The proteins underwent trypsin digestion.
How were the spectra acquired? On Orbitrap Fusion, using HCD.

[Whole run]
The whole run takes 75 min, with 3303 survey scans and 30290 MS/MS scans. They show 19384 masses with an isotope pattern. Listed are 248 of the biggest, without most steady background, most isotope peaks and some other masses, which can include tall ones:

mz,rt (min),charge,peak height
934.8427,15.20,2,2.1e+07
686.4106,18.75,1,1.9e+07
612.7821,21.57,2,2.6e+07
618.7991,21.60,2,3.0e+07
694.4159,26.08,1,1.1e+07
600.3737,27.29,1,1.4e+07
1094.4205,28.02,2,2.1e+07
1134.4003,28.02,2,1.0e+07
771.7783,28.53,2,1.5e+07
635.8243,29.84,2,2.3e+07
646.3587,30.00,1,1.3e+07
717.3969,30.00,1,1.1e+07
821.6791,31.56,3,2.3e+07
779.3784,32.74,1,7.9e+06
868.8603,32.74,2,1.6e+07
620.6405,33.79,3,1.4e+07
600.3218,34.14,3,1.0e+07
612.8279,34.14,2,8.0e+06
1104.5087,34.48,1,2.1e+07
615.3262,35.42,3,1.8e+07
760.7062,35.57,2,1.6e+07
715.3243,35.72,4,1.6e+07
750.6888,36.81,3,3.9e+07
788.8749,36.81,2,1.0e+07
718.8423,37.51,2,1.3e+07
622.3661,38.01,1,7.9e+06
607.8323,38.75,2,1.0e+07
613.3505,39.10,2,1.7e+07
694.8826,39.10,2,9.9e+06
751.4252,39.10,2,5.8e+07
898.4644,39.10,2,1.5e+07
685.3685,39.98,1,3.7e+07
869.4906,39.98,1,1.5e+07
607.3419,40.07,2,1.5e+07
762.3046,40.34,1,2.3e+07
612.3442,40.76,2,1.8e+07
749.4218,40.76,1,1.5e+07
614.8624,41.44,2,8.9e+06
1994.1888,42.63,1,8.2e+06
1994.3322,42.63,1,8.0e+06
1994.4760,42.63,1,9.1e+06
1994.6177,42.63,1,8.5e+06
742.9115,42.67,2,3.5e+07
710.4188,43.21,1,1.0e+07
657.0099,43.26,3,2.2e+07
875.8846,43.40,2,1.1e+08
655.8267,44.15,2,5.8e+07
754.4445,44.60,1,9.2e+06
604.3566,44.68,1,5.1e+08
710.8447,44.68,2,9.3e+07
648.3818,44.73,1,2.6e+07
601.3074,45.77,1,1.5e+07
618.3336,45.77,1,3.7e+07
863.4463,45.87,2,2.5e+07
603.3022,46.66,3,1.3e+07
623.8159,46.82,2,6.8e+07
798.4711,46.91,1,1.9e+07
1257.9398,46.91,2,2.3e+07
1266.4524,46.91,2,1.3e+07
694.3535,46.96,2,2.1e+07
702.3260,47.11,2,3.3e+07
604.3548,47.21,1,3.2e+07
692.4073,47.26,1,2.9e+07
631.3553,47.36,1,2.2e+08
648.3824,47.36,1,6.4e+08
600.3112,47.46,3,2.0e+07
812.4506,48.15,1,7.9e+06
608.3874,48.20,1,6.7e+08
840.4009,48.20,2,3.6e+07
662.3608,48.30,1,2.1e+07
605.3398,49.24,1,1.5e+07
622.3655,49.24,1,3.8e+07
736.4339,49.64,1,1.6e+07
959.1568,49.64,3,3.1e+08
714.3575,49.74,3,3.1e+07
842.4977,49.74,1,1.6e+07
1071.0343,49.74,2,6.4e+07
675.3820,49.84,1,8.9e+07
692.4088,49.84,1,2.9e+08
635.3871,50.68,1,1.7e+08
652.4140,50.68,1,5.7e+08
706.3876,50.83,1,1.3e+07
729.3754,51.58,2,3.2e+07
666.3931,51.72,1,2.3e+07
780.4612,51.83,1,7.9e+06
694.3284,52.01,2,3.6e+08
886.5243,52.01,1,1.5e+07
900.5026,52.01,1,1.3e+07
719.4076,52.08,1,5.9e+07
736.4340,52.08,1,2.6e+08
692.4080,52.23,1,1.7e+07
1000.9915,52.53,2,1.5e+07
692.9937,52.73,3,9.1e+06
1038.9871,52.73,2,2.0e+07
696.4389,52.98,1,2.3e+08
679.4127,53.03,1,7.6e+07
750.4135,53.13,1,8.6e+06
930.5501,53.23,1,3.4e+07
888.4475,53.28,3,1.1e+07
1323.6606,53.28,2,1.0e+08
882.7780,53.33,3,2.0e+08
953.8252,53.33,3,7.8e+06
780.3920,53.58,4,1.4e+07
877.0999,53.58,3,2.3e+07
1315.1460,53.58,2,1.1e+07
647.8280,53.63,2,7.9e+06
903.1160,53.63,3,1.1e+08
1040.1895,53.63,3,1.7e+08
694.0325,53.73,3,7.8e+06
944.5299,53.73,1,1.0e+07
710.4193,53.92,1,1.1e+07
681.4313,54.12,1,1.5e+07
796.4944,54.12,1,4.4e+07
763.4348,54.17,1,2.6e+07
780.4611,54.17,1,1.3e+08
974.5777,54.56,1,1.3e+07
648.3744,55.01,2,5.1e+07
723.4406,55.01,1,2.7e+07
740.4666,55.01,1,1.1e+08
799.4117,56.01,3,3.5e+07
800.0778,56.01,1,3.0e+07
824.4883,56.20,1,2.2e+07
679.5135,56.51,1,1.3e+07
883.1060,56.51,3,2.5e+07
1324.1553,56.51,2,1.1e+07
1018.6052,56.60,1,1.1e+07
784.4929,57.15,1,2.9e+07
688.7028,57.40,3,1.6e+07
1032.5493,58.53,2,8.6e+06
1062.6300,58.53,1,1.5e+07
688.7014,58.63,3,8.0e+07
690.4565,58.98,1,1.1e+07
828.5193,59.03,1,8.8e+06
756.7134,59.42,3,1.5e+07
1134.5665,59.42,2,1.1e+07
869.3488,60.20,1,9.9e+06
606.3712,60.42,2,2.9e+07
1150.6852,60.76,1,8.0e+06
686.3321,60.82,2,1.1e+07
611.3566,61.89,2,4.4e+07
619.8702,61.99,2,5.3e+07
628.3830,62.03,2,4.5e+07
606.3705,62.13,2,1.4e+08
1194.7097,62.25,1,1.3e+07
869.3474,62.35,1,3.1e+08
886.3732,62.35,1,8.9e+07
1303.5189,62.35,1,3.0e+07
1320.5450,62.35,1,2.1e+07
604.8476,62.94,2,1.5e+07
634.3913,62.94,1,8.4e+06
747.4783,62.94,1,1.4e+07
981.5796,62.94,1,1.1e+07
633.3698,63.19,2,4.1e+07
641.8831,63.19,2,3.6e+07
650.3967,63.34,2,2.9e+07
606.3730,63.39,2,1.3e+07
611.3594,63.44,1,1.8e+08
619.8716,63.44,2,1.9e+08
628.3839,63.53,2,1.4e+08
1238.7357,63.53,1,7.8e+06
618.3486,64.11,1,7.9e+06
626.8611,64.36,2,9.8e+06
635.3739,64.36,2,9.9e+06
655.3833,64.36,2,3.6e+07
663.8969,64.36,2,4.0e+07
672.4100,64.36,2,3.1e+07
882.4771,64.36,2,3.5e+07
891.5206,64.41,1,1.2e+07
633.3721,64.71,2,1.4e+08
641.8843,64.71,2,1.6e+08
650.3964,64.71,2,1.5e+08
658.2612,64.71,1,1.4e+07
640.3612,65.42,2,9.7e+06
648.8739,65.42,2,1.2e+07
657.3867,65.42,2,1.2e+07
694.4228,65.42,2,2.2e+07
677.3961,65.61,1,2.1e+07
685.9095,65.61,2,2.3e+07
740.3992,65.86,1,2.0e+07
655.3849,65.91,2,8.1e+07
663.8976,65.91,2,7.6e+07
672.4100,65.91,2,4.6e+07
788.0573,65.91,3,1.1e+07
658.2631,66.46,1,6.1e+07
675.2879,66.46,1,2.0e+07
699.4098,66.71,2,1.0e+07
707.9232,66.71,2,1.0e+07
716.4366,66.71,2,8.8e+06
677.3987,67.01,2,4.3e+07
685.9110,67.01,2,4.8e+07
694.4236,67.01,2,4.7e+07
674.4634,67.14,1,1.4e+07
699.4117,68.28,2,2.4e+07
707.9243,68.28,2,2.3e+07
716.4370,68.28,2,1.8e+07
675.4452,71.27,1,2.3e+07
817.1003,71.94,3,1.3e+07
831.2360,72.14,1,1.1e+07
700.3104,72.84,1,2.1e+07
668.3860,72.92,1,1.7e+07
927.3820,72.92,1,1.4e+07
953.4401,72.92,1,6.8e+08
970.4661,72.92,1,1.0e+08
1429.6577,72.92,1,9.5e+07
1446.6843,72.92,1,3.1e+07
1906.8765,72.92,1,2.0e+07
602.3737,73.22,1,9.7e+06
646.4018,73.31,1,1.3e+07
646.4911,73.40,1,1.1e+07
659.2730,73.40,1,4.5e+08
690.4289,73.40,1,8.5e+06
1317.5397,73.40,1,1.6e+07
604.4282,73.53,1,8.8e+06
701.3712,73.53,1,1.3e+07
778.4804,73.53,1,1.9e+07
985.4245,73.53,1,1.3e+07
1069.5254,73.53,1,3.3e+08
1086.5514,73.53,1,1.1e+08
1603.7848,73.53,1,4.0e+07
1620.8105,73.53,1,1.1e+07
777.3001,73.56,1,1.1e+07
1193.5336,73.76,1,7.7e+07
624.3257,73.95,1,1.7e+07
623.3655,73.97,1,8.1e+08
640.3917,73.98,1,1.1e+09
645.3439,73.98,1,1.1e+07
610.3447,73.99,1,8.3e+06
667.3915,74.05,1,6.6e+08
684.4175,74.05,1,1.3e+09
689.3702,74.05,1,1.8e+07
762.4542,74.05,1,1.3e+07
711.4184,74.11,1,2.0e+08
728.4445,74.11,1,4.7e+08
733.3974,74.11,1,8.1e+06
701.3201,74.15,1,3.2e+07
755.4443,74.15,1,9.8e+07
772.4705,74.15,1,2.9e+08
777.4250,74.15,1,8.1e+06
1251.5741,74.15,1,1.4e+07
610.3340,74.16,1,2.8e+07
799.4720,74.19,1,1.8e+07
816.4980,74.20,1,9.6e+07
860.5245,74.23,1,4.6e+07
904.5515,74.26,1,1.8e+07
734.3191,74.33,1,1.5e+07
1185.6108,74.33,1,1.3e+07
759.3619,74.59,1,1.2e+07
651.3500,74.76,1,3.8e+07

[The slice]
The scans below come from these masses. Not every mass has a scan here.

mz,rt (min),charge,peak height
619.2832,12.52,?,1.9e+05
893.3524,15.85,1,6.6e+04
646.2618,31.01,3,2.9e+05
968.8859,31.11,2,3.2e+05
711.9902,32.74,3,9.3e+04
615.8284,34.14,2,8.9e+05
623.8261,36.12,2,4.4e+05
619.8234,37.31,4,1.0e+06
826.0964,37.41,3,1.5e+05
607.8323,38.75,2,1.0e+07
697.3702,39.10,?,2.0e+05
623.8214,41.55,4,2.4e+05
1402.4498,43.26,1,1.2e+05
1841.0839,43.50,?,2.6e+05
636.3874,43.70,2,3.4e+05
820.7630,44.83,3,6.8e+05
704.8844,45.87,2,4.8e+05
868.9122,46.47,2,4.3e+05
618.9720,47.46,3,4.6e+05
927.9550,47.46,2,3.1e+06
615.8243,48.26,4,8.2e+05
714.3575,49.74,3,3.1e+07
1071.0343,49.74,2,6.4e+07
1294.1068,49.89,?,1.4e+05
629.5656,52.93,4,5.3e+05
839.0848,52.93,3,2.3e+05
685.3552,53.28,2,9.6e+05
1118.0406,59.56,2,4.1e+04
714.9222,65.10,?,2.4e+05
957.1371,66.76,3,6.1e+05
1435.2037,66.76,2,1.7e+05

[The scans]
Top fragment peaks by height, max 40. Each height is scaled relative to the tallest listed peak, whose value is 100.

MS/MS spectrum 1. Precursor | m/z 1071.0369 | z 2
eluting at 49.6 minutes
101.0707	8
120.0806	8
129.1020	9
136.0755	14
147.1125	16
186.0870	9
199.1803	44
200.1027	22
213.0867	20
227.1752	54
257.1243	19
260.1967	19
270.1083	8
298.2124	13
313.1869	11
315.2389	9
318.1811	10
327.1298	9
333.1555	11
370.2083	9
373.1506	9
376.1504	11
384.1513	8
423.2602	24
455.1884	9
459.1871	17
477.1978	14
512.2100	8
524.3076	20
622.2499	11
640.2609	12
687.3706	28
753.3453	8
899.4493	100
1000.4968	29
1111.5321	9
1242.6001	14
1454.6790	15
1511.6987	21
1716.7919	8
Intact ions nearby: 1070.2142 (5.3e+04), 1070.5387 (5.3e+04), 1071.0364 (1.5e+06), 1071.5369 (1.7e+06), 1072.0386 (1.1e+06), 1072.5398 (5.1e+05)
Labelled peaks:
ion	m/z
Q immonium	101.0707
F immonium	120.0806
y1-H2O	129.1020
Y immonium	136.0755
y1	147.1125
int. QG	186.0870
a2	199.1803
int. AQ	200.1027
int. PD	213.0867
b2	227.1752
int. AQG	257.1243
y2	260.1967
int. GPD	270.1083
b3	298.2124
int. LAQ	313.1869
int. PDN	327.1298
int. QGF	333.1555
int. LAQG	370.2083
int. PDY	376.1504
int. GPDN	384.1513
y3	423.2602
int. PDNQ	455.1884
int. TPDY	477.1978
y4	524.3076
int. PDYTY	640.2609
int. PDYTYL	753.3453
y8	1000.4968
y9-NH3	1111.5321
b12	1242.6001
b14	1454.6790
y13	1511.6987
Possible sequences:
1. ILAQGFGPDNQTPDYTYLK	99%

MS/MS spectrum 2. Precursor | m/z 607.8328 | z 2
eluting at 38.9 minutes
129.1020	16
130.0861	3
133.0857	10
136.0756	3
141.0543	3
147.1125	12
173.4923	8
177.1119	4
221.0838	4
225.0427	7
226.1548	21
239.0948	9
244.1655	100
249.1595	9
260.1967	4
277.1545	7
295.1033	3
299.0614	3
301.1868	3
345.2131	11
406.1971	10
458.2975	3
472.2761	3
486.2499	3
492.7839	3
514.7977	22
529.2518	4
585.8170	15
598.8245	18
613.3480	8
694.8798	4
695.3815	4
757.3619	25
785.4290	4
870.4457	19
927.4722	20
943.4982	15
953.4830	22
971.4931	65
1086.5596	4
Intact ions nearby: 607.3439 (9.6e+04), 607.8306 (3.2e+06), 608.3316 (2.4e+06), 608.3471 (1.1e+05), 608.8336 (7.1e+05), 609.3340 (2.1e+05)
Labelled peaks:
ion	m/z
y1-H2O	129.1020
y1-NH3	130.0861
y1	147.1125
y2-H2O	226.1548
y2	244.1655
y3	345.2131
y4	458.2975
b8++	486.2499
y8++	514.7977
b4	529.2518
parent-H2O++	598.8245
b6	757.3619
b7	870.4457
a8	943.4982
b8-H2O	953.4830
b8	971.4931
Possible sequences:
1. GEWRVEITPK	99%

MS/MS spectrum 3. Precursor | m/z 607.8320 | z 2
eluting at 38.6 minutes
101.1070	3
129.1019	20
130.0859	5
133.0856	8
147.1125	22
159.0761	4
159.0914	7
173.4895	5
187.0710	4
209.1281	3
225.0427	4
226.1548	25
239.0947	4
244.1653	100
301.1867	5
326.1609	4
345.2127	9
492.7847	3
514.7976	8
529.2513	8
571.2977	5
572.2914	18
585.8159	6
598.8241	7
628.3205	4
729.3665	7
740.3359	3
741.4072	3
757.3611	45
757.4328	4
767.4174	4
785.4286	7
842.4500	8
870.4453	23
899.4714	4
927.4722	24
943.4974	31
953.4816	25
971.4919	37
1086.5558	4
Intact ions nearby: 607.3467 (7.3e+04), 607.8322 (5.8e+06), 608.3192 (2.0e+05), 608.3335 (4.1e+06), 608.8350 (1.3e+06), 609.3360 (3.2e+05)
Same precursor as scan 2 and at about the same time. Recurring here: that scan's b4, b6, b7, b8, y1, y2, y3 and y8++.
Labelled peaks:
ion	m/z
K immonium	101.1070
y1-H2O	129.1019
y1-NH3	130.0859
y1	147.1125
a2	159.0761
W immonium	159.0914
b2	187.0710
y2-H2O	226.1548
y2	244.1653
y3	345.2127
y8++	514.7976
b4	529.2513
int. EWRV	571.2977
parent-H2O++	598.8241
b5	628.3205
a6	729.3665
b6-NH3	740.3359
b6	757.3611
a7	842.4500
b7	870.4453
a8	943.4974
b8-H2O	953.4816
b8	971.4919
Possible sequences:
1. GEWRVEITPK	99%

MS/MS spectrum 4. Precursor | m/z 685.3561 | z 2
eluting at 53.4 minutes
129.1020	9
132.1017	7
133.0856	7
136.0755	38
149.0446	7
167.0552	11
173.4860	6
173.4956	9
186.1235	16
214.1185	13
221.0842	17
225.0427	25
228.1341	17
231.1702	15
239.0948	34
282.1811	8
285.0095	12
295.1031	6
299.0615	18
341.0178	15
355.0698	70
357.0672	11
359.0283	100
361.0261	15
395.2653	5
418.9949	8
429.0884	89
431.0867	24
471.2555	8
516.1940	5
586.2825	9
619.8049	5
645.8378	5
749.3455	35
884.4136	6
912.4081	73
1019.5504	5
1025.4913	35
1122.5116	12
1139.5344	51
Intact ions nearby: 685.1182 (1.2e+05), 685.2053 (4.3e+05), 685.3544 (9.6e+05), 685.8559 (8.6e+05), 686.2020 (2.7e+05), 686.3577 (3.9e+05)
Labelled peaks:
ion	m/z
y1	132.1017
Y immonium	136.0755
int. AAA	214.1185
y2	231.1702
b5	471.2555
b6	586.2825
b11++	619.8049
b7	749.3455
a8	884.4136
b8	912.4081
b9	1025.4913
b10-NH3	1122.5116
b10	1139.5344
Possible sequences:
1. KAAAEDYYLNVI	99%

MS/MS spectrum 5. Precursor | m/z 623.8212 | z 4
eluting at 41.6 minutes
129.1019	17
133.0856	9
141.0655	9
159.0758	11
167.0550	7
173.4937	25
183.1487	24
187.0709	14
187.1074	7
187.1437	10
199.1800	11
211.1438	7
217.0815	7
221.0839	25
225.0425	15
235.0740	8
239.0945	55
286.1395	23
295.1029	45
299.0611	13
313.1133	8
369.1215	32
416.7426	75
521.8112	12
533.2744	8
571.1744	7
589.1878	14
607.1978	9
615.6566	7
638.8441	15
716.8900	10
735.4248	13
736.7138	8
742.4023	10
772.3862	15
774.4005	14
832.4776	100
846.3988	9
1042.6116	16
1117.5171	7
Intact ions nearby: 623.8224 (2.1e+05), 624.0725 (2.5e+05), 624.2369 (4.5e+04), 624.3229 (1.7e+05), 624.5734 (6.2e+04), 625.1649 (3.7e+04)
Labelled peaks:
ion	m/z
a2	159.0758
int. PI-CO	183.1487
b2	187.0709
int. VS	187.1074
int. PI	211.1438
int. SM(+15.99)	235.0740
b3	286.1395
y7++	416.7426
y9++	521.8112
y11++	638.8441
y13++	716.8900
y6	735.4248
y14-CH4SO++	742.4023
y14++	774.4005
y7	832.4776
b7	846.3988
y9	1042.6116
b10	1117.5171
Possible sequences:
1. ADVVW(+31.99)KDVDGVSM(+15.99)PIPPKTHPR	40%
2. something unlisted	60%

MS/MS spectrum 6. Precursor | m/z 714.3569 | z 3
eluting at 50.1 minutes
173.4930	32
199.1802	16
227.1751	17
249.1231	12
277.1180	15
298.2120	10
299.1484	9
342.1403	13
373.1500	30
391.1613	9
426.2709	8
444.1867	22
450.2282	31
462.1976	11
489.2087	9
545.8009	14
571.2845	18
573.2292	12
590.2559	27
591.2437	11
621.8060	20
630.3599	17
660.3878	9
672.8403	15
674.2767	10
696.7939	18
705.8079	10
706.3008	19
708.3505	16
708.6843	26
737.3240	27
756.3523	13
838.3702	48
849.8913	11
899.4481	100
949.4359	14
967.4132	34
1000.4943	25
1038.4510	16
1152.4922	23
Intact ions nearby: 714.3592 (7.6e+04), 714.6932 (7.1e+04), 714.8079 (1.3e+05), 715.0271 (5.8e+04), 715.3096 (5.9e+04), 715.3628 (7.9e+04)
Same neutral mass as scan 1, in a different charge state. Recurring here: that scan's b2, b3 and y8.
Labelled peaks:
ion	m/z
a2	199.1802
b2	227.1751
b3	298.2120
b4	426.2709
y7++	450.2282
y10++	621.8060
b6	630.3599
parent-H2O+++	708.3505
parent-NH3+++	708.6843
y13++	756.3523
y15-NH3++	849.8913
y17-NH3++	949.4359
y8	1000.4943
Possible sequences:
1. ILAQGFGPDNQTPDYTYLK	90%

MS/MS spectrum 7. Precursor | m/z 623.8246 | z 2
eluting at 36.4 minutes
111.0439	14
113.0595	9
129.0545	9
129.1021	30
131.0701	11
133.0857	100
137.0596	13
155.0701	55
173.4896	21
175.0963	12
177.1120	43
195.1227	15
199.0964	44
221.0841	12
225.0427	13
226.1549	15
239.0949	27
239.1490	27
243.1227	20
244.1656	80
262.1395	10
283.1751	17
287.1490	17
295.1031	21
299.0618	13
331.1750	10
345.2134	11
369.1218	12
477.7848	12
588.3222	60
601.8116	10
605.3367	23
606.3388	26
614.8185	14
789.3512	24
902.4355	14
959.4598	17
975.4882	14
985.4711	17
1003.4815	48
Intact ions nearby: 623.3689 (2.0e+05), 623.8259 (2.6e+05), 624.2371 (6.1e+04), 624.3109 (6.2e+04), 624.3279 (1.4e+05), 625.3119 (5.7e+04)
Labelled peaks:
ion	m/z
y1-H2O	129.1021
y2-H2O	226.1549
y2	244.1656
y3	345.2134
parent-H2O++	614.8185
b6	789.3512
b7	902.4355
a8	975.4882
b8-H2O	985.4711
b8	1003.4815
Possible sequences:
1. GEW(+31.99)RVEITPK	35%
2. something unlisted	65%

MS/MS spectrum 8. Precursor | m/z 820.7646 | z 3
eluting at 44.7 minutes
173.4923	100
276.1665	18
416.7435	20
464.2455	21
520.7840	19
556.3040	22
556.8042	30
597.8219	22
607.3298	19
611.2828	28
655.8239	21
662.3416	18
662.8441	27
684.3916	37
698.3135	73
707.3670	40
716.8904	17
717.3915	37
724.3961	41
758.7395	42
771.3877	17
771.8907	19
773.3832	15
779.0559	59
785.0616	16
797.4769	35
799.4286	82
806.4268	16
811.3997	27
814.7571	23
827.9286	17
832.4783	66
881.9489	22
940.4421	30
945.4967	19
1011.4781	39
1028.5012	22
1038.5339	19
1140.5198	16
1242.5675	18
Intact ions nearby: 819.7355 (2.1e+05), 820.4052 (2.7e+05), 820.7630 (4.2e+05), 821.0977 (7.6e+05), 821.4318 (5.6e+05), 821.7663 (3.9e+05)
Labelled peaks:
ion	m/z
y7++	416.7435
y13++	716.8904
y20+++	758.7395
parent-CH4SO+++	799.4286
parent-H2O+++	814.7571
y7	832.4783
y17++	945.4967
b9-NH3	1011.4781
b9	1028.5012
y18++	1038.5339
Possible sequences:
1. ADVVWKDVDGVSM(+15.99)PIPPKTHPR	60%
2. something unlisted	40%

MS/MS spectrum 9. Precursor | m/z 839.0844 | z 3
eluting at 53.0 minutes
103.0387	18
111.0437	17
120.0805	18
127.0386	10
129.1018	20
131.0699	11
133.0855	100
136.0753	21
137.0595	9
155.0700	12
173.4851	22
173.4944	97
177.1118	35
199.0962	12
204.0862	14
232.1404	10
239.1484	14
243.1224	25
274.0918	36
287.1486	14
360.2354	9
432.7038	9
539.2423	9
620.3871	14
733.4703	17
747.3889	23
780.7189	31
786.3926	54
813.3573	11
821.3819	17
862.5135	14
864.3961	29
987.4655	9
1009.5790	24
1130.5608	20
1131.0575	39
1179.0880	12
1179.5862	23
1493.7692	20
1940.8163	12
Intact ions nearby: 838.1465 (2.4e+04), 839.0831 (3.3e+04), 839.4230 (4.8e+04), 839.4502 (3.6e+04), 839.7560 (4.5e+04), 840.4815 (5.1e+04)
Labelled peaks:
ion	m/z
F immonium	120.0805
y2	232.1404
y3	360.2354
b6	539.2423
y5	620.3871
y6	733.4703
y13++	747.3889
y21+++	786.3926
y7	862.5135
y8	1009.5790
y20++	1130.5608
y20++ M+1	1131.0575
y21++	1179.0880
y21++ M+1	1179.5862
y13	1493.7692
Possible sequences:
1. ASPPGEFHAQPDNGTFELFIKGR	90%

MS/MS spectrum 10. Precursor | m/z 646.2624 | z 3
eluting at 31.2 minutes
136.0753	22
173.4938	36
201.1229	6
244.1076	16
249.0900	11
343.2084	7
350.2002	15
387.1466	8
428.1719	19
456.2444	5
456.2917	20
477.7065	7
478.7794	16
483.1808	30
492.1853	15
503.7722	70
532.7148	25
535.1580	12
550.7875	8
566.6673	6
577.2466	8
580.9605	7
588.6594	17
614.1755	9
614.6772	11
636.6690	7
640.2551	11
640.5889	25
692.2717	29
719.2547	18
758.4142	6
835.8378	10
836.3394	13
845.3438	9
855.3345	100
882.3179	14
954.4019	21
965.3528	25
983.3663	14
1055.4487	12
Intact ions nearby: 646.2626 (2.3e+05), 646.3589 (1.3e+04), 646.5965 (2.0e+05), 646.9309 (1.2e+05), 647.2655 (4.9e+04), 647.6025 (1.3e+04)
Labelled peaks:
ion	m/z
Y immonium	136.0753
int. TV	201.1229
b2	249.0900
y7++	428.1719
y8++	477.7065
y5	577.2466
parent-H2O+++	640.2551
parent-NH3+++	640.5889
y6	692.2717
b6	719.2547
y14-H2O++	835.8378
y14-H2O++ M+1	836.3394
y7	855.3345
b7	882.3179
y8	954.4019
b8-H2O	965.3528
b8	983.3663
y9	1055.4487
Possible sequences:
1. TM(+15.99)PEDEYTVYDDGEEK	90%

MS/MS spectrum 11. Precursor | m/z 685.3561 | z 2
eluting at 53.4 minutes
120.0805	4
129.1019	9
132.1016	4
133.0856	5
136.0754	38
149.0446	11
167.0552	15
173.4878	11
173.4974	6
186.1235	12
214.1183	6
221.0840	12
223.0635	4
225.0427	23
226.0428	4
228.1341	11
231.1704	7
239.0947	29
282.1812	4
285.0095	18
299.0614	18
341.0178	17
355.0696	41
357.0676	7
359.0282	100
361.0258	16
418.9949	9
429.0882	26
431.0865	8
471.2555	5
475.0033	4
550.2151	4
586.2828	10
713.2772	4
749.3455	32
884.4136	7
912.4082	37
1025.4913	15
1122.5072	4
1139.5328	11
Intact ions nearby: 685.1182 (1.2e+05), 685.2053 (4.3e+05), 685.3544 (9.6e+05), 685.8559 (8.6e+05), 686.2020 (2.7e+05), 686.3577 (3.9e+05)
The same precursor as scan 4 and at about the same time. Shared peaks include scan 4's b5, b6, b7, b8, b9, b10, y1 and y2.
Labelled peaks:
ion	m/z
y1	132.1016
Y immonium	136.0754
int. AAA	214.1183
y2	231.1704
b5	471.2555
b6	586.2828
b7	749.3455
a8	884.4136
b8	912.4082
b9	1025.4913
b10-NH3	1122.5072
b10	1139.5328
Possible sequences:
1. KAAAEDYYLNVI	99%

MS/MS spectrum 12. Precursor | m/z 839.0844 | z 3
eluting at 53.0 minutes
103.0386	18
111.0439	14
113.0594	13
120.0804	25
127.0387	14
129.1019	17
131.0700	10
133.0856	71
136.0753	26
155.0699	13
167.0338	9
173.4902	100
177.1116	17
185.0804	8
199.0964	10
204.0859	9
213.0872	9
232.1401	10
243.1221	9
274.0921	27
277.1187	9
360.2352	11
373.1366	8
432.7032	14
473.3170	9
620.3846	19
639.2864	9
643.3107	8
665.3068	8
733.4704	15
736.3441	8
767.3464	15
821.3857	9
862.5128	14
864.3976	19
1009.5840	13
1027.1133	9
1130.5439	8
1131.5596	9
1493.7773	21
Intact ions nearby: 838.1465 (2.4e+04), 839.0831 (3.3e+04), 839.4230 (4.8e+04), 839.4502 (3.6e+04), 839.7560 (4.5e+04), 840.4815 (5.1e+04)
The same precursor as scan 9 and at about the same time. The peaks in common include scan 9's y2, y3, y5, y6, y7, y8, y13 and y20++.
Labelled peaks:
ion	m/z
F immonium	120.0804
y2	232.1401
y3	360.2352
y4	473.3170
y5	620.3846
int. PGEFHA	639.2864
int. PPGEFH	665.3068
y6	733.4704
y7	862.5128
y8	1009.5840
y20++	1130.5439
y13	1493.7773
Possible sequences:
1. ASPPGEFHAQPDNGTFELFIKGR	90%

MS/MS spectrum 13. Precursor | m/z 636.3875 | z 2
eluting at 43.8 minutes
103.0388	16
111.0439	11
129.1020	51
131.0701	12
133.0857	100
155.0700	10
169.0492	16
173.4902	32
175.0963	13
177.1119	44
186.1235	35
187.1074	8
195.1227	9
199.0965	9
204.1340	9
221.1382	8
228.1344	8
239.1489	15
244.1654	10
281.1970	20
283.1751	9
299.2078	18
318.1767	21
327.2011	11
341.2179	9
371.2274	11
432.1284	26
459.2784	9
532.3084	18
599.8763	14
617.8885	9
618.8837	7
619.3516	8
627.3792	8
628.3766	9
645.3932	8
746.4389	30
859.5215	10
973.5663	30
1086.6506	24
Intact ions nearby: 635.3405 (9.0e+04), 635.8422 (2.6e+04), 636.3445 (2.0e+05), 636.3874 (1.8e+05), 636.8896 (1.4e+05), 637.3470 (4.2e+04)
Labelled peaks:
ion	m/z
y1-H2O	129.1020
b2	186.1235
y2-NH3	187.1074
y2	204.1340
b3-H2O	281.1970
b3	299.2078
y3	318.1767
int. LNL	341.2179
y5	532.3084
b6	627.3792
y6	645.3932
y7	746.4389
y8	859.5215
y9	973.5663
y10	1086.6506
Possible sequences:
1. GKLNLTLTINGK	99%

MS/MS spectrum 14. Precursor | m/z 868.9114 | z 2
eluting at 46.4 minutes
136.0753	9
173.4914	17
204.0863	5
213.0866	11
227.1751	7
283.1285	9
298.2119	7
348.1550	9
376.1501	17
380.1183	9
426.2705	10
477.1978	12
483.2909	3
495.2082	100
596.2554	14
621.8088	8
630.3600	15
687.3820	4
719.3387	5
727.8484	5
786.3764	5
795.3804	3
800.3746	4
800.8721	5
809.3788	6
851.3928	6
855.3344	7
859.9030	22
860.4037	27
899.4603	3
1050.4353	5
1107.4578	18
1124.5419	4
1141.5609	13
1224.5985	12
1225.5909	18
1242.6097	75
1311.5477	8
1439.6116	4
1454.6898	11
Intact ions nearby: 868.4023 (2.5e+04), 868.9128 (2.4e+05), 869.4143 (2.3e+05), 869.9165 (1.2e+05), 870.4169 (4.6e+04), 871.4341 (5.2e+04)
Compared with scan 6, the neutral mass is about 404.24 Da lighter. Recurring here: that scan's b2, b3, b4 and b6. Shifted by that mass: that scan's y8 to 596.2554 (y5 here).
Labelled peaks:
ion	m/z
Y immonium	136.0753
int. PD	213.0866
b2	227.1751
y2	283.1285
b3	298.2119
int. PDY	376.1501
b4	426.2705
y4-H2O	477.1978
b5	483.2909
y4	495.2082
y5	596.2554
b6	630.3600
b7	687.3820
parent-H2O++	859.9030
parent-NH3++	860.4037
b9	899.4603
y9	1050.4353
y10	1107.4578
b11-NH3	1124.5419
b11	1141.5609
b12-H2O	1224.5985
b12-NH3	1225.5909
b12	1242.6097
y12	1311.5477
y13	1439.6116
b14	1454.6898
Possible sequences:
1. ILAQGFGPDNQTPDYT	99%

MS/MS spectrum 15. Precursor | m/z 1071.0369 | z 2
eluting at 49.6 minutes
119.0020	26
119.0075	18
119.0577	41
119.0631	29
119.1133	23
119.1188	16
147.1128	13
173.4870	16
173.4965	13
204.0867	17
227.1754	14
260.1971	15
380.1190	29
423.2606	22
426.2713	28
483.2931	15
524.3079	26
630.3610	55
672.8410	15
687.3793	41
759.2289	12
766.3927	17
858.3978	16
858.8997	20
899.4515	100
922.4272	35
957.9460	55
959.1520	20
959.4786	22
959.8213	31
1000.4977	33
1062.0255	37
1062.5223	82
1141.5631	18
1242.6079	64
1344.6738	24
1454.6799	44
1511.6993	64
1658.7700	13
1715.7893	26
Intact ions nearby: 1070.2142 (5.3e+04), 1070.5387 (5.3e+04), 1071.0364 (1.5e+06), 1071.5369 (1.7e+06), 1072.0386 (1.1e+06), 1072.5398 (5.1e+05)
Same precursor as scan 1 and at about the same time. Shared peaks include scan 1's b12, b14, y1, y2, y3, y4, y8 and y13.
Labelled peaks:
ion	m/z
y1	147.1128
b2	227.1754
y2	260.1971
y3	423.2606
b4	426.2713
b5	483.2931
y4	524.3079
b6	630.3610
b7	687.3793
y15++	858.3978
y15++ M+1	858.8997
y16++	922.4272
y17++	957.9460
y8	1000.4977
parent-H2O++	1062.0255
parent-NH3++	1062.5223
b11	1141.5631
b12	1242.6079
b14	1454.6799
y13	1511.6993
y14	1658.7700
y15	1715.7893
Possible sequences:
1. ILAQGFGPDNQTPDYTYLK	99%

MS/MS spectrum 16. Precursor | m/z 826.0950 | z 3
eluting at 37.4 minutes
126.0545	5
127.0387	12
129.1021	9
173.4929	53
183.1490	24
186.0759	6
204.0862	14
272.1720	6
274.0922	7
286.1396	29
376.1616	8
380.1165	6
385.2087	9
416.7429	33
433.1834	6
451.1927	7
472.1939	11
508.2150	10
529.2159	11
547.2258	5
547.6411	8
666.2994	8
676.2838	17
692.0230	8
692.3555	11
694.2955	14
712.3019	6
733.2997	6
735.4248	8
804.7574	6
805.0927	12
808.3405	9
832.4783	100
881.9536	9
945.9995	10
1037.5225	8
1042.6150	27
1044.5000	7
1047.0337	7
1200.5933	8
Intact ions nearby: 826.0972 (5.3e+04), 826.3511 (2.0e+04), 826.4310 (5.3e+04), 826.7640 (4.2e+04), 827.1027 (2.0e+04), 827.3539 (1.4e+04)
Labelled peaks:
ion	m/z
y2	272.1720
b3	286.1396
b4	385.2087
y7++	416.7429
y6	735.4248
parent-CH4SO+++	804.7574
parent-CH4SO+++ M+1	805.0927
y7	832.4783
y18-H2O++	1037.5225
y9	1042.6150
b9	1044.5000
b11	1200.5933
Possible sequences:
1. ADVVW(+15.99)KDVDGVSM(+15.99)PIPPKTHPR	35%
2. something unlisted	65%

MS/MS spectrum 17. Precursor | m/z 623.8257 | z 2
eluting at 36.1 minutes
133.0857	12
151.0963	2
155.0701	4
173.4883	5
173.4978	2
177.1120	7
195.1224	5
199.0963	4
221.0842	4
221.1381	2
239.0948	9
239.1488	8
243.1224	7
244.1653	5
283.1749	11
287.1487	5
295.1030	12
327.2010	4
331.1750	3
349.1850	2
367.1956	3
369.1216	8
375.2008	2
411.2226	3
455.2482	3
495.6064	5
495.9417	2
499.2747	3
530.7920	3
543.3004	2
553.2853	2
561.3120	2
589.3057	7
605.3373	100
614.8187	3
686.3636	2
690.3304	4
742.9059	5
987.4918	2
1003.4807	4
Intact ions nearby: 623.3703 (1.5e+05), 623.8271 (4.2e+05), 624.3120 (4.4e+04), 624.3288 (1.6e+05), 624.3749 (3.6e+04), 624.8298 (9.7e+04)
Labelled peaks: -
Possible sequences: no confident match

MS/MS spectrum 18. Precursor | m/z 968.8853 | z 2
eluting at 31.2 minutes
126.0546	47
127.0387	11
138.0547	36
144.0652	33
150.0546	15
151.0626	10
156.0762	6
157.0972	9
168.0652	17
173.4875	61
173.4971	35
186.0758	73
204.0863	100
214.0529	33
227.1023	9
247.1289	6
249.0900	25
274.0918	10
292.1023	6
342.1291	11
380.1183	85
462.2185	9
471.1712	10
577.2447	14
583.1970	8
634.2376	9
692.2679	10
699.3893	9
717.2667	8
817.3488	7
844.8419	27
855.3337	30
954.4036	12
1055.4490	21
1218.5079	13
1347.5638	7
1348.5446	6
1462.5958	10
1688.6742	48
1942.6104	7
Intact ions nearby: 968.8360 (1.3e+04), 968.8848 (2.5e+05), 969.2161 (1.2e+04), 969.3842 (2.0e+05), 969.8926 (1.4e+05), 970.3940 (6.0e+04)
The same neutral mass as scan 10, in a different charge state and at about the same time. Recurring here: scan 10's b2, y5, y6, y7, y8 and y9.
Labelled peaks:
ion	m/z
b2	249.0900
int. PED	342.1291
y4	462.2185
int. PEDE	471.1712
y5	577.2447
int. PEDEY	634.2376
y6	692.2679
y14++	844.8419
y7	855.3337
y8	954.4036
y9	1055.4490
y10	1218.5079
y11	1347.5638
y14	1688.6742
Possible sequences:
1. TM(+15.99)PEDEYTVYDDGEEK	99%

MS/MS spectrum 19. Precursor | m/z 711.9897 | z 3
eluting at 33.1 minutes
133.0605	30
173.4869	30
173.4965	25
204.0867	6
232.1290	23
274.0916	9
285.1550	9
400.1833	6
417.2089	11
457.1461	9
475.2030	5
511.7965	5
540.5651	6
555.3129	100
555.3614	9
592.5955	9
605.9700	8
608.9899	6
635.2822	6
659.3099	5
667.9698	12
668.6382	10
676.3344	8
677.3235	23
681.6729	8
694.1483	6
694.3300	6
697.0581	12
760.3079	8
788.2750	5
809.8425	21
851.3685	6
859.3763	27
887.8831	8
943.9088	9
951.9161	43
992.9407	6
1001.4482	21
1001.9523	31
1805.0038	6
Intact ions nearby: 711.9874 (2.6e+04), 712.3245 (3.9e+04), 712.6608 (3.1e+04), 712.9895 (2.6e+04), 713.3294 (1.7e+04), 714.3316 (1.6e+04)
Labelled peaks:
ion	m/z
y1	133.0605
y2	232.1290
int. VGQ	285.1550
y4-NH3	400.1833
y4	417.2089
b12++	760.3079
b13++	809.8425
b14++	859.3763
b15++	887.8831
b16++	951.9161
b17-NH3++	992.9407
b17++	1001.4482
b17++ M+1	1001.9523
Possible sequences:
1. NHEEEM(+15.99)KEFSNQVVGQVN	85%
2. something unlisted	15%

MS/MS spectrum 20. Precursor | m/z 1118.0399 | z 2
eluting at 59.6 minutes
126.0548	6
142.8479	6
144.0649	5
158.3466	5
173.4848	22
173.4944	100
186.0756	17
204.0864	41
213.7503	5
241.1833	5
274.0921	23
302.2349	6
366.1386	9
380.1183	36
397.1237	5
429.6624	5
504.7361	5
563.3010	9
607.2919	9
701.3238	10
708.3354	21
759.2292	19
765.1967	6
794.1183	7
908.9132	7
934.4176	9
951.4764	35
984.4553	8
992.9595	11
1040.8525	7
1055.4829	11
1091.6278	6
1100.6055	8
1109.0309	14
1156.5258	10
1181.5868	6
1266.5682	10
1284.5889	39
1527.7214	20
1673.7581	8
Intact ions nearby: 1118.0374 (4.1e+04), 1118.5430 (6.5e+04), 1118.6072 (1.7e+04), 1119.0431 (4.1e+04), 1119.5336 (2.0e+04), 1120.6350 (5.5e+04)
Labelled peaks:
ion	m/z
y6	563.3010
b5	607.2919
b6	708.3354
y9	951.4764
b9	1055.4829
parent-H2O++	1109.0309
b10	1156.5258
b11-H2O	1266.5682
b11	1284.5889
y14	1527.7214
Possible sequences:
1. M(+15.99)ALFQTPSYTQPYQGSSVTL	90%

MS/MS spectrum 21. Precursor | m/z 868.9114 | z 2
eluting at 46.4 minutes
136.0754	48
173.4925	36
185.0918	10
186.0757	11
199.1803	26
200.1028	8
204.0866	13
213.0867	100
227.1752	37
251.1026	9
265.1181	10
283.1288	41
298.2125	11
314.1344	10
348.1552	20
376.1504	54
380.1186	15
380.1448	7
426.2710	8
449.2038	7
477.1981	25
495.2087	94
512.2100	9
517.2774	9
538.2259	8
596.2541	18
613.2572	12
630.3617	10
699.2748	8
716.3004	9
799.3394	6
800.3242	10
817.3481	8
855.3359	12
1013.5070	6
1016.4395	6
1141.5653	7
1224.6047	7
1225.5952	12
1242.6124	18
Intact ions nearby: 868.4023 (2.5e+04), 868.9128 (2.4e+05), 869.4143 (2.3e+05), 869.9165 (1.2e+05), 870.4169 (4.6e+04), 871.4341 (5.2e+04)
Same precursor as scan 14 and at about the same time. The peaks in common include that scan's b3, b4, b6, b11, b12, y2, y4 and y5.
Labelled peaks:
ion	m/z
Y immonium	136.0754
int. PD-CO	185.0918
a2	199.1803
int. AQ	200.1028
int. PD	213.0867
b2	227.1752
y2-H2O	265.1181
y2	283.1288
b3	298.2125
int. TPD	314.1344
int. PDY	376.1504
y3-H2O	380.1448
b4	426.2710
y4-H2O	477.1981
y4	495.2087
y5	596.2541
b6	630.3617
b10	1013.5070
b11	1141.5653
b12-H2O	1224.6047
b12-NH3	1225.5952
b12	1242.6124
Possible sequences:
1. ILAQGFGPDNQTPDYT	99%

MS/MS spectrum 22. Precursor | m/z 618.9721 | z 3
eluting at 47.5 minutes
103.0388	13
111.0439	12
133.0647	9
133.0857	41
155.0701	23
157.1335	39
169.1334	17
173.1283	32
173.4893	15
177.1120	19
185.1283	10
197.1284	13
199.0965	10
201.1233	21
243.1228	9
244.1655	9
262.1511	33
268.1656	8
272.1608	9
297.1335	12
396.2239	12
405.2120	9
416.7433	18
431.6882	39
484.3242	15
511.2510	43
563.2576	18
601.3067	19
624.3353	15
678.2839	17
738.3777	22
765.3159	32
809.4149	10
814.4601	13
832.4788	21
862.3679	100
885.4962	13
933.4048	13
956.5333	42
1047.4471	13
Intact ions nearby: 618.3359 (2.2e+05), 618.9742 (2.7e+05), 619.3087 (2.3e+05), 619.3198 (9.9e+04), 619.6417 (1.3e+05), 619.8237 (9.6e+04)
Labelled peaks:
ion	m/z
a2	157.1335
b2	185.1283
y2	262.1511
int. PVA	268.1656
int. PVAQ	396.2239
y7++	431.6882
int. PVAQD	511.2510
y4	563.2576
int. PVAQDL	624.3353
y5	678.2839
y6	765.3159
y7	862.3679
y8	933.4048
y9	1047.4471
Possible sequences:
1. AIPVAQDLNAPSDWDSR	99%

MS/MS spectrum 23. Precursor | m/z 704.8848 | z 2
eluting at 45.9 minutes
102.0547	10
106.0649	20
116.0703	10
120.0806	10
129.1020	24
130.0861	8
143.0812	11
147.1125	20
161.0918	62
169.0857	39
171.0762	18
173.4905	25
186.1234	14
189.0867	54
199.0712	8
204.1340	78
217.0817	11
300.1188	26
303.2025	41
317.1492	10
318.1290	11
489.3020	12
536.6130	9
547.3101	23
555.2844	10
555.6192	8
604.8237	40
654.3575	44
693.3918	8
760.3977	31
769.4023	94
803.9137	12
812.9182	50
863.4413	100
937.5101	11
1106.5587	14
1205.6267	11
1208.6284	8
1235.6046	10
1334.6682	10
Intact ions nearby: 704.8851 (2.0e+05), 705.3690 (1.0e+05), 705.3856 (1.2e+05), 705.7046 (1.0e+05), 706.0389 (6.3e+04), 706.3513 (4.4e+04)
Labelled peaks:
ion	m/z
F immonium	120.0806
y1-H2O	129.1020
y1-NH3	130.0861
y1	147.1125
y2-H2O	186.1234
y2	204.1340
y3	303.2025
y5	489.3020
y10++	547.3101
y11++	604.8237
y12++	654.3575
y7	693.3918
y9	937.5101
b10	1106.5587
b11	1205.6267
y11	1208.6284
Possible sequences:
1. TVDRPFGFSVVGK	99%

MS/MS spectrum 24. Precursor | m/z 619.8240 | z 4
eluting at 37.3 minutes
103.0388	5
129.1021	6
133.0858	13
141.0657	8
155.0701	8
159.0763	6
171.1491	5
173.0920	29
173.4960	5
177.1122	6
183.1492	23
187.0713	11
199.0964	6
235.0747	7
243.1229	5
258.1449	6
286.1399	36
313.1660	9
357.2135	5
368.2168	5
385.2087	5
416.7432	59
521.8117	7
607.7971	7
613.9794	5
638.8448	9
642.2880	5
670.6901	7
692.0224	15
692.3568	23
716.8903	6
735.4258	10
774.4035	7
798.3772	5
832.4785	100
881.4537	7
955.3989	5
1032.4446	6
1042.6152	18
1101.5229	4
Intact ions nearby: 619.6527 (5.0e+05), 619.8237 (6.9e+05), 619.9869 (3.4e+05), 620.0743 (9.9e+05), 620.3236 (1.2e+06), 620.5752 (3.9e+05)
Labelled peaks:
ion	m/z
a2	159.0763
b2	187.0713
int. SM(+15.99)	235.0747
a3	258.1449
b3	286.1399
a4	357.2135
y6++	368.2168
b4	385.2087
y7++	416.7432
y9++	521.8117
y11++	638.8448
y13++	716.8903
y6	735.4258
y14++	774.4035
y7	832.4785
y16++	881.4537
y9	1042.6152
b10	1101.5229
Possible sequences:
1. ADVVW(+15.99)KDVDGVSM(+15.99)PIPPKTHPR	75%
2. something unlisted	25%

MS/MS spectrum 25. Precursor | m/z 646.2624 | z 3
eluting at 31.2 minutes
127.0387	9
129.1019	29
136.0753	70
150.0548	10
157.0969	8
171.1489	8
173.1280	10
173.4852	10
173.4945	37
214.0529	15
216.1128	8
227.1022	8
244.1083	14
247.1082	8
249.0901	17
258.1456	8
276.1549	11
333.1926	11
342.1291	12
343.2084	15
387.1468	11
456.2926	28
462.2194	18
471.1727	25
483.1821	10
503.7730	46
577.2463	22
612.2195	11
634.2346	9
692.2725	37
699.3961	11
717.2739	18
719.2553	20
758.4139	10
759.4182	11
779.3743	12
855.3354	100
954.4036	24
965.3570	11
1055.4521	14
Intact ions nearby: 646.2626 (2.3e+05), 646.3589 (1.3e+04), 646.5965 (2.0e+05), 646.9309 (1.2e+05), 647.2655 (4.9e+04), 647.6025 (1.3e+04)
Same precursor as scan 10 and at about the same time. Recurring here: that scan's b2, b6, y5, y6, y7, y8 and y9.
Labelled peaks:
ion	m/z
y1-H2O	129.1019
Y immonium	136.0753
int. PE	227.1022
b2	249.0901
y2-H2O	258.1456
y2	276.1549
int. PED	342.1291
y4	462.2194
int. PEDE	471.1727
y5	577.2463
int. PEDEY	634.2346
y6	692.2725
b6	719.2553
y7	855.3354
y8	954.4036
b8-H2O	965.3570
y9	1055.4521
Possible sequences:
1. TM(+15.99)PEDEYTVYDDGEEK	98%

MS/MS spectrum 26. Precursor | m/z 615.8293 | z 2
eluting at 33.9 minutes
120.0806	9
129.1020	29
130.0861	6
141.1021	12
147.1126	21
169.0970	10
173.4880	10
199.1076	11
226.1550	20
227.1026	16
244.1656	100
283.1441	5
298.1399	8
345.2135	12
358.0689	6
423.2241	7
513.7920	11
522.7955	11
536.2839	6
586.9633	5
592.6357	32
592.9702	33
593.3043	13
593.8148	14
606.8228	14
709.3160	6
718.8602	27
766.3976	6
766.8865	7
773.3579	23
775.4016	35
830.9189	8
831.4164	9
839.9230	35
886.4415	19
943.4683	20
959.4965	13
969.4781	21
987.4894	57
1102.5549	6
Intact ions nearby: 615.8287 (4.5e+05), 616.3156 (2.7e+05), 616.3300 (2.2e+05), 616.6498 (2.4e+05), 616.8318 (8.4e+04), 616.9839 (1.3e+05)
Compared with scan 2, this peptide measures about 15.99 Da heavier. The peaks in common include that scan's y1, y2 and y3. Shifted by that mass, divided by the ion's charge: that scan's b6 to 773.3579, b7 to 886.4415, b8 to 987.4894, y8++ to 522.7955.
Labelled peaks:
ion	m/z
y1-H2O	129.1020
y1-NH3	130.0861
y1	147.1126
int. TP	199.1076
y2-H2O	226.1550
y2	244.1656
y3	345.2135
y8-H2O++	513.7920
y8++	522.7955
parent-H2O++	606.8228
b6	773.3579
b7	886.4415
a8	959.4965
b8-H2O	969.4781
b8	987.4894
Possible sequences:
1. GEW(+15.99)RVEITPK	70%
2. something unlisted	30%

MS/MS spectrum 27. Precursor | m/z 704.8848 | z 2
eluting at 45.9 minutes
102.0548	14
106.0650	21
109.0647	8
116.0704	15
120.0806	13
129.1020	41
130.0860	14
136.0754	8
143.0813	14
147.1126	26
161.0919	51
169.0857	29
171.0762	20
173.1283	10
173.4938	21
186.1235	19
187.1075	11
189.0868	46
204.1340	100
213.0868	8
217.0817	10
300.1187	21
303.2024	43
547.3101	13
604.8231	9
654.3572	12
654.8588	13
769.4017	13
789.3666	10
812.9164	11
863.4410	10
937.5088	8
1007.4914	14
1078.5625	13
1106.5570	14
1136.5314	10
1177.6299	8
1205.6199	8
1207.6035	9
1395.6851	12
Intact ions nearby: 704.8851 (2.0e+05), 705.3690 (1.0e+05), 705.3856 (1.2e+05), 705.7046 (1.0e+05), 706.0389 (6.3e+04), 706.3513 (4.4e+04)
Same precursor as scan 23 and at about the same time. Shared peaks include scan 23's b11, y1, y2, y3, y9, y10++, y11++ and y12++.
Labelled peaks:
ion	m/z
F immonium	120.0806
y1-H2O	129.1020
y1-NH3	130.0860
y1	147.1126
a2	173.1283
y2-H2O	186.1235
y2-NH3	187.1075
y2	204.1340
y3	303.2024
y10++	547.3101
y11++	604.8231
y12++	654.3572
y12++ M+1	654.8588
y9	937.5088
b9	1007.4914
a10	1078.5625
b10	1106.5570
a11	1177.6299
b11	1205.6199
Possible sequences:
1. TVDRPFGFSVVGK	99%

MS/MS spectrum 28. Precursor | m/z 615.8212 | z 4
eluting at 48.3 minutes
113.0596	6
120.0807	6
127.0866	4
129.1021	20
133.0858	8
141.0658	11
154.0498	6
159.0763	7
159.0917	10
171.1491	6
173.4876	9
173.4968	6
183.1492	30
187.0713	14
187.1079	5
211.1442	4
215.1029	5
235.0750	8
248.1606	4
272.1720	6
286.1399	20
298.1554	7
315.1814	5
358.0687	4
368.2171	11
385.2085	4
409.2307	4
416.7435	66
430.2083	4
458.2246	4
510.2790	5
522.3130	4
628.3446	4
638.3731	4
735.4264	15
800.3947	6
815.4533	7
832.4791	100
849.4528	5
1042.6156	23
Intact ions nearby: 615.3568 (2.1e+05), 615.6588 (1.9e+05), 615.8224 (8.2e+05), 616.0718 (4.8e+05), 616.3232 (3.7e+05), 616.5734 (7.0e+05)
Labelled peaks:
ion	m/z
a2	159.0763
W immonium	159.0917
int. PI-CO	183.1492
b2	187.0713
int. VS	187.1079
int. PI	211.1442
int. DV	215.1029
int. SM(+15.99)	235.0750
y2	272.1720
b3	286.1399
int. WK	315.1814
y6++	368.2171
b4	385.2085
y3	409.2307
y7++	416.7435
int. WKD	430.2083
int. KDVD	458.2246
y4	510.2790
y5	638.3731
y6	735.4264
y7-NH3	815.4533
y7	832.4791
y9	1042.6156
Possible sequences:
1. ADVVWKDVDGVSM(+15.99)PIPPKTHPR	90%

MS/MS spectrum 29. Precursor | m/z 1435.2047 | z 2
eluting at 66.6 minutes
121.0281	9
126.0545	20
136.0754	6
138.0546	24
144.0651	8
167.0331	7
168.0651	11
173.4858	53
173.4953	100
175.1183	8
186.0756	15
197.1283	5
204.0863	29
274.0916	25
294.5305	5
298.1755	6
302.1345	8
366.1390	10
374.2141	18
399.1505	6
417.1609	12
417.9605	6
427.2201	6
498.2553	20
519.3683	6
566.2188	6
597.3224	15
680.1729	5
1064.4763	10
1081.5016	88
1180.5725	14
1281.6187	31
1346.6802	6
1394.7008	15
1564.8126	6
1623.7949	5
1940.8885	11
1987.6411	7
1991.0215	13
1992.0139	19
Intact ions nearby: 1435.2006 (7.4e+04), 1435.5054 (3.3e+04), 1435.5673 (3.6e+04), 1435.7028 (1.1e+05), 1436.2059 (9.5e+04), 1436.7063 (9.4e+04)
Labelled peaks:
ion	m/z
Y immonium	136.0754
y1	175.1183
int. PVT	298.1755
b3	302.1345
y3	374.2141
b4-H2O	399.1505
b4	417.1609
int. EPVT	427.2201
int. PVTEA	498.2553
int. PVTEAV	597.3224
y9-NH3	1064.4763
y9	1081.5016
y10	1180.5725
y11	1281.6187
y12	1394.7008
y14	1564.8126
y18	1991.0215
y18 M+1	1992.0139
Possible sequences:
1. TAEDYLGEPVTEAVITVPAYFNDAQR	90%

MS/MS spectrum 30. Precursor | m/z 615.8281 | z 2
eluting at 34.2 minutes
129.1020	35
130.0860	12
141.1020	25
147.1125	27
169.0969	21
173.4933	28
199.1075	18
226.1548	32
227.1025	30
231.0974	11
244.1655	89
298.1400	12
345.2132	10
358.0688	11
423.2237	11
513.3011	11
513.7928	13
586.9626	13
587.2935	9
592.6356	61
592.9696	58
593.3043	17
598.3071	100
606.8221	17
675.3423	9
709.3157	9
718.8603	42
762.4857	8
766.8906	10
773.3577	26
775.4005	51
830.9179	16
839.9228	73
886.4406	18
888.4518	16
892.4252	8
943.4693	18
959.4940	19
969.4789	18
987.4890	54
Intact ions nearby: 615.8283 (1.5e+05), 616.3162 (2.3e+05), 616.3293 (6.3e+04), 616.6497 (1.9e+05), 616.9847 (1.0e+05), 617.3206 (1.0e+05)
Labelled peaks:
ion	m/z
y1-H2O	129.1020
y1-NH3	130.0860
y1	147.1125
y2-H2O	226.1548
y2	244.1655
y3	345.2132
y8-H2O++	513.7928
int. EW(+15.99)RV	587.2935
parent-H2O++	606.8221
b6	773.3577
b7	886.4406
a8	959.4940
b8-H2O	969.4789
b8	987.4890
Possible sequences:
1. GEW(+15.99)RVEITPK	35%
2. something unlisted	65%

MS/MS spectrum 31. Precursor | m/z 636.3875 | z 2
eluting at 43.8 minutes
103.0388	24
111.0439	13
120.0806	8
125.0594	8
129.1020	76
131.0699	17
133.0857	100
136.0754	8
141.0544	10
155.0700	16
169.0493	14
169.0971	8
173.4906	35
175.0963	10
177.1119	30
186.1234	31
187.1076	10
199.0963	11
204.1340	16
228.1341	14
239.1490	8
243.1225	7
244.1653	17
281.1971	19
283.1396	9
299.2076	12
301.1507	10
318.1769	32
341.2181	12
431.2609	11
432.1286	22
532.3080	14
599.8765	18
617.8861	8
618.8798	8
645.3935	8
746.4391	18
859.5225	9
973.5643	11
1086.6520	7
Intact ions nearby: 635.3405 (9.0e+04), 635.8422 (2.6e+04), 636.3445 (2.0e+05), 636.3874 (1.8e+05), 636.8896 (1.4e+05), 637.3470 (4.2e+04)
The same precursor as scan 13 and at about the same time. Recurring here: scan 13's y2, y3, y5, y6, y7, y8, y9 and y10.
Labelled peaks:
ion	m/z
y1-H2O	129.1020
b2-NH3	169.0971
b2	186.1234
y2-NH3	187.1076
y2	204.1340
b3-H2O	281.1971
b3	299.2076
y3-NH3	301.1507
y3	318.1769
int. LNL	341.2181
y4	431.2609
y5	532.3080
y6	645.3935
y7	746.4391
y8	859.5225
y9	973.5643
y10	1086.6520
Possible sequences:
1. GKLNLTLTINGK	99%

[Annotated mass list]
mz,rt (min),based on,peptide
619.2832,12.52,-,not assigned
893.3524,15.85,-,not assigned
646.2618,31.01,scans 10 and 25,TM(+15.99)PEDEYTVYDDGEEK
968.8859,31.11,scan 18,TM(+15.99)PEDEYTVYDDGEEK
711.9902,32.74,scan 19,NHEEEM(+15.99)KEFSNQVVGQVN
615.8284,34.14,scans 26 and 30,GEW(+15.99)RVEITPK (uncertain)
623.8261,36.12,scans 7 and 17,GEW(+31.99)RVEITPK (only a guess)
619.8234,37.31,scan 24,ADVVW(+15.99)KDVDGVSM(+15.99)PIPPKTHPR (uncertain)
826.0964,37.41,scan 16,ADVVW(+15.99)KDVDGVSM(+15.99)PIPPKTHPR (only a guess)
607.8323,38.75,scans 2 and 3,GEWRVEITPK
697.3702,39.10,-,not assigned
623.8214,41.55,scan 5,ADVVW(+31.99)KDVDGVSM(+15.99)PIPPKTHPR (only a guess)
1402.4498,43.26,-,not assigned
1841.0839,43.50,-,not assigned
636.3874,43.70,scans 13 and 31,GKLNLTLTINGK
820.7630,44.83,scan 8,ADVVWKDVDGVSM(+15.99)PIPPKTHPR (uncertain)
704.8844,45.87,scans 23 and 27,TVDRPFGFSVVGK
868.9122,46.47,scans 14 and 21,ILAQGFGPDNQTPDYT
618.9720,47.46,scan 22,AIPVAQDLNAPSDWDSR
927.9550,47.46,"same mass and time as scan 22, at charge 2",AIPVAQDLNAPSDWDSR
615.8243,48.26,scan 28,ADVVWKDVDGVSM(+15.99)PIPPKTHPR
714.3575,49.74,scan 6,ILAQGFGPDNQTPDYTYLK
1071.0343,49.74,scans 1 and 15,ILAQGFGPDNQTPDYTYLK
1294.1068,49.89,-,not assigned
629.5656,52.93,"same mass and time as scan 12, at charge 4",ASPPGEFHAQPDNGTFELFIKGR
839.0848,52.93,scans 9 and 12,ASPPGEFHAQPDNGTFELFIKGR
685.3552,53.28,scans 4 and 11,KAAAEDYYLNVI
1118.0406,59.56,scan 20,M(+15.99)ALFQTPSYTQPYQGSSVTL
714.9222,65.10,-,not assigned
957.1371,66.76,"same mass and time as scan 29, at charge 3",TAEDYLGEPVTEAVITVPAYFNDAQR
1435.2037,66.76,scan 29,TAEDYLGEPVTEAVITVPAYFNDAQR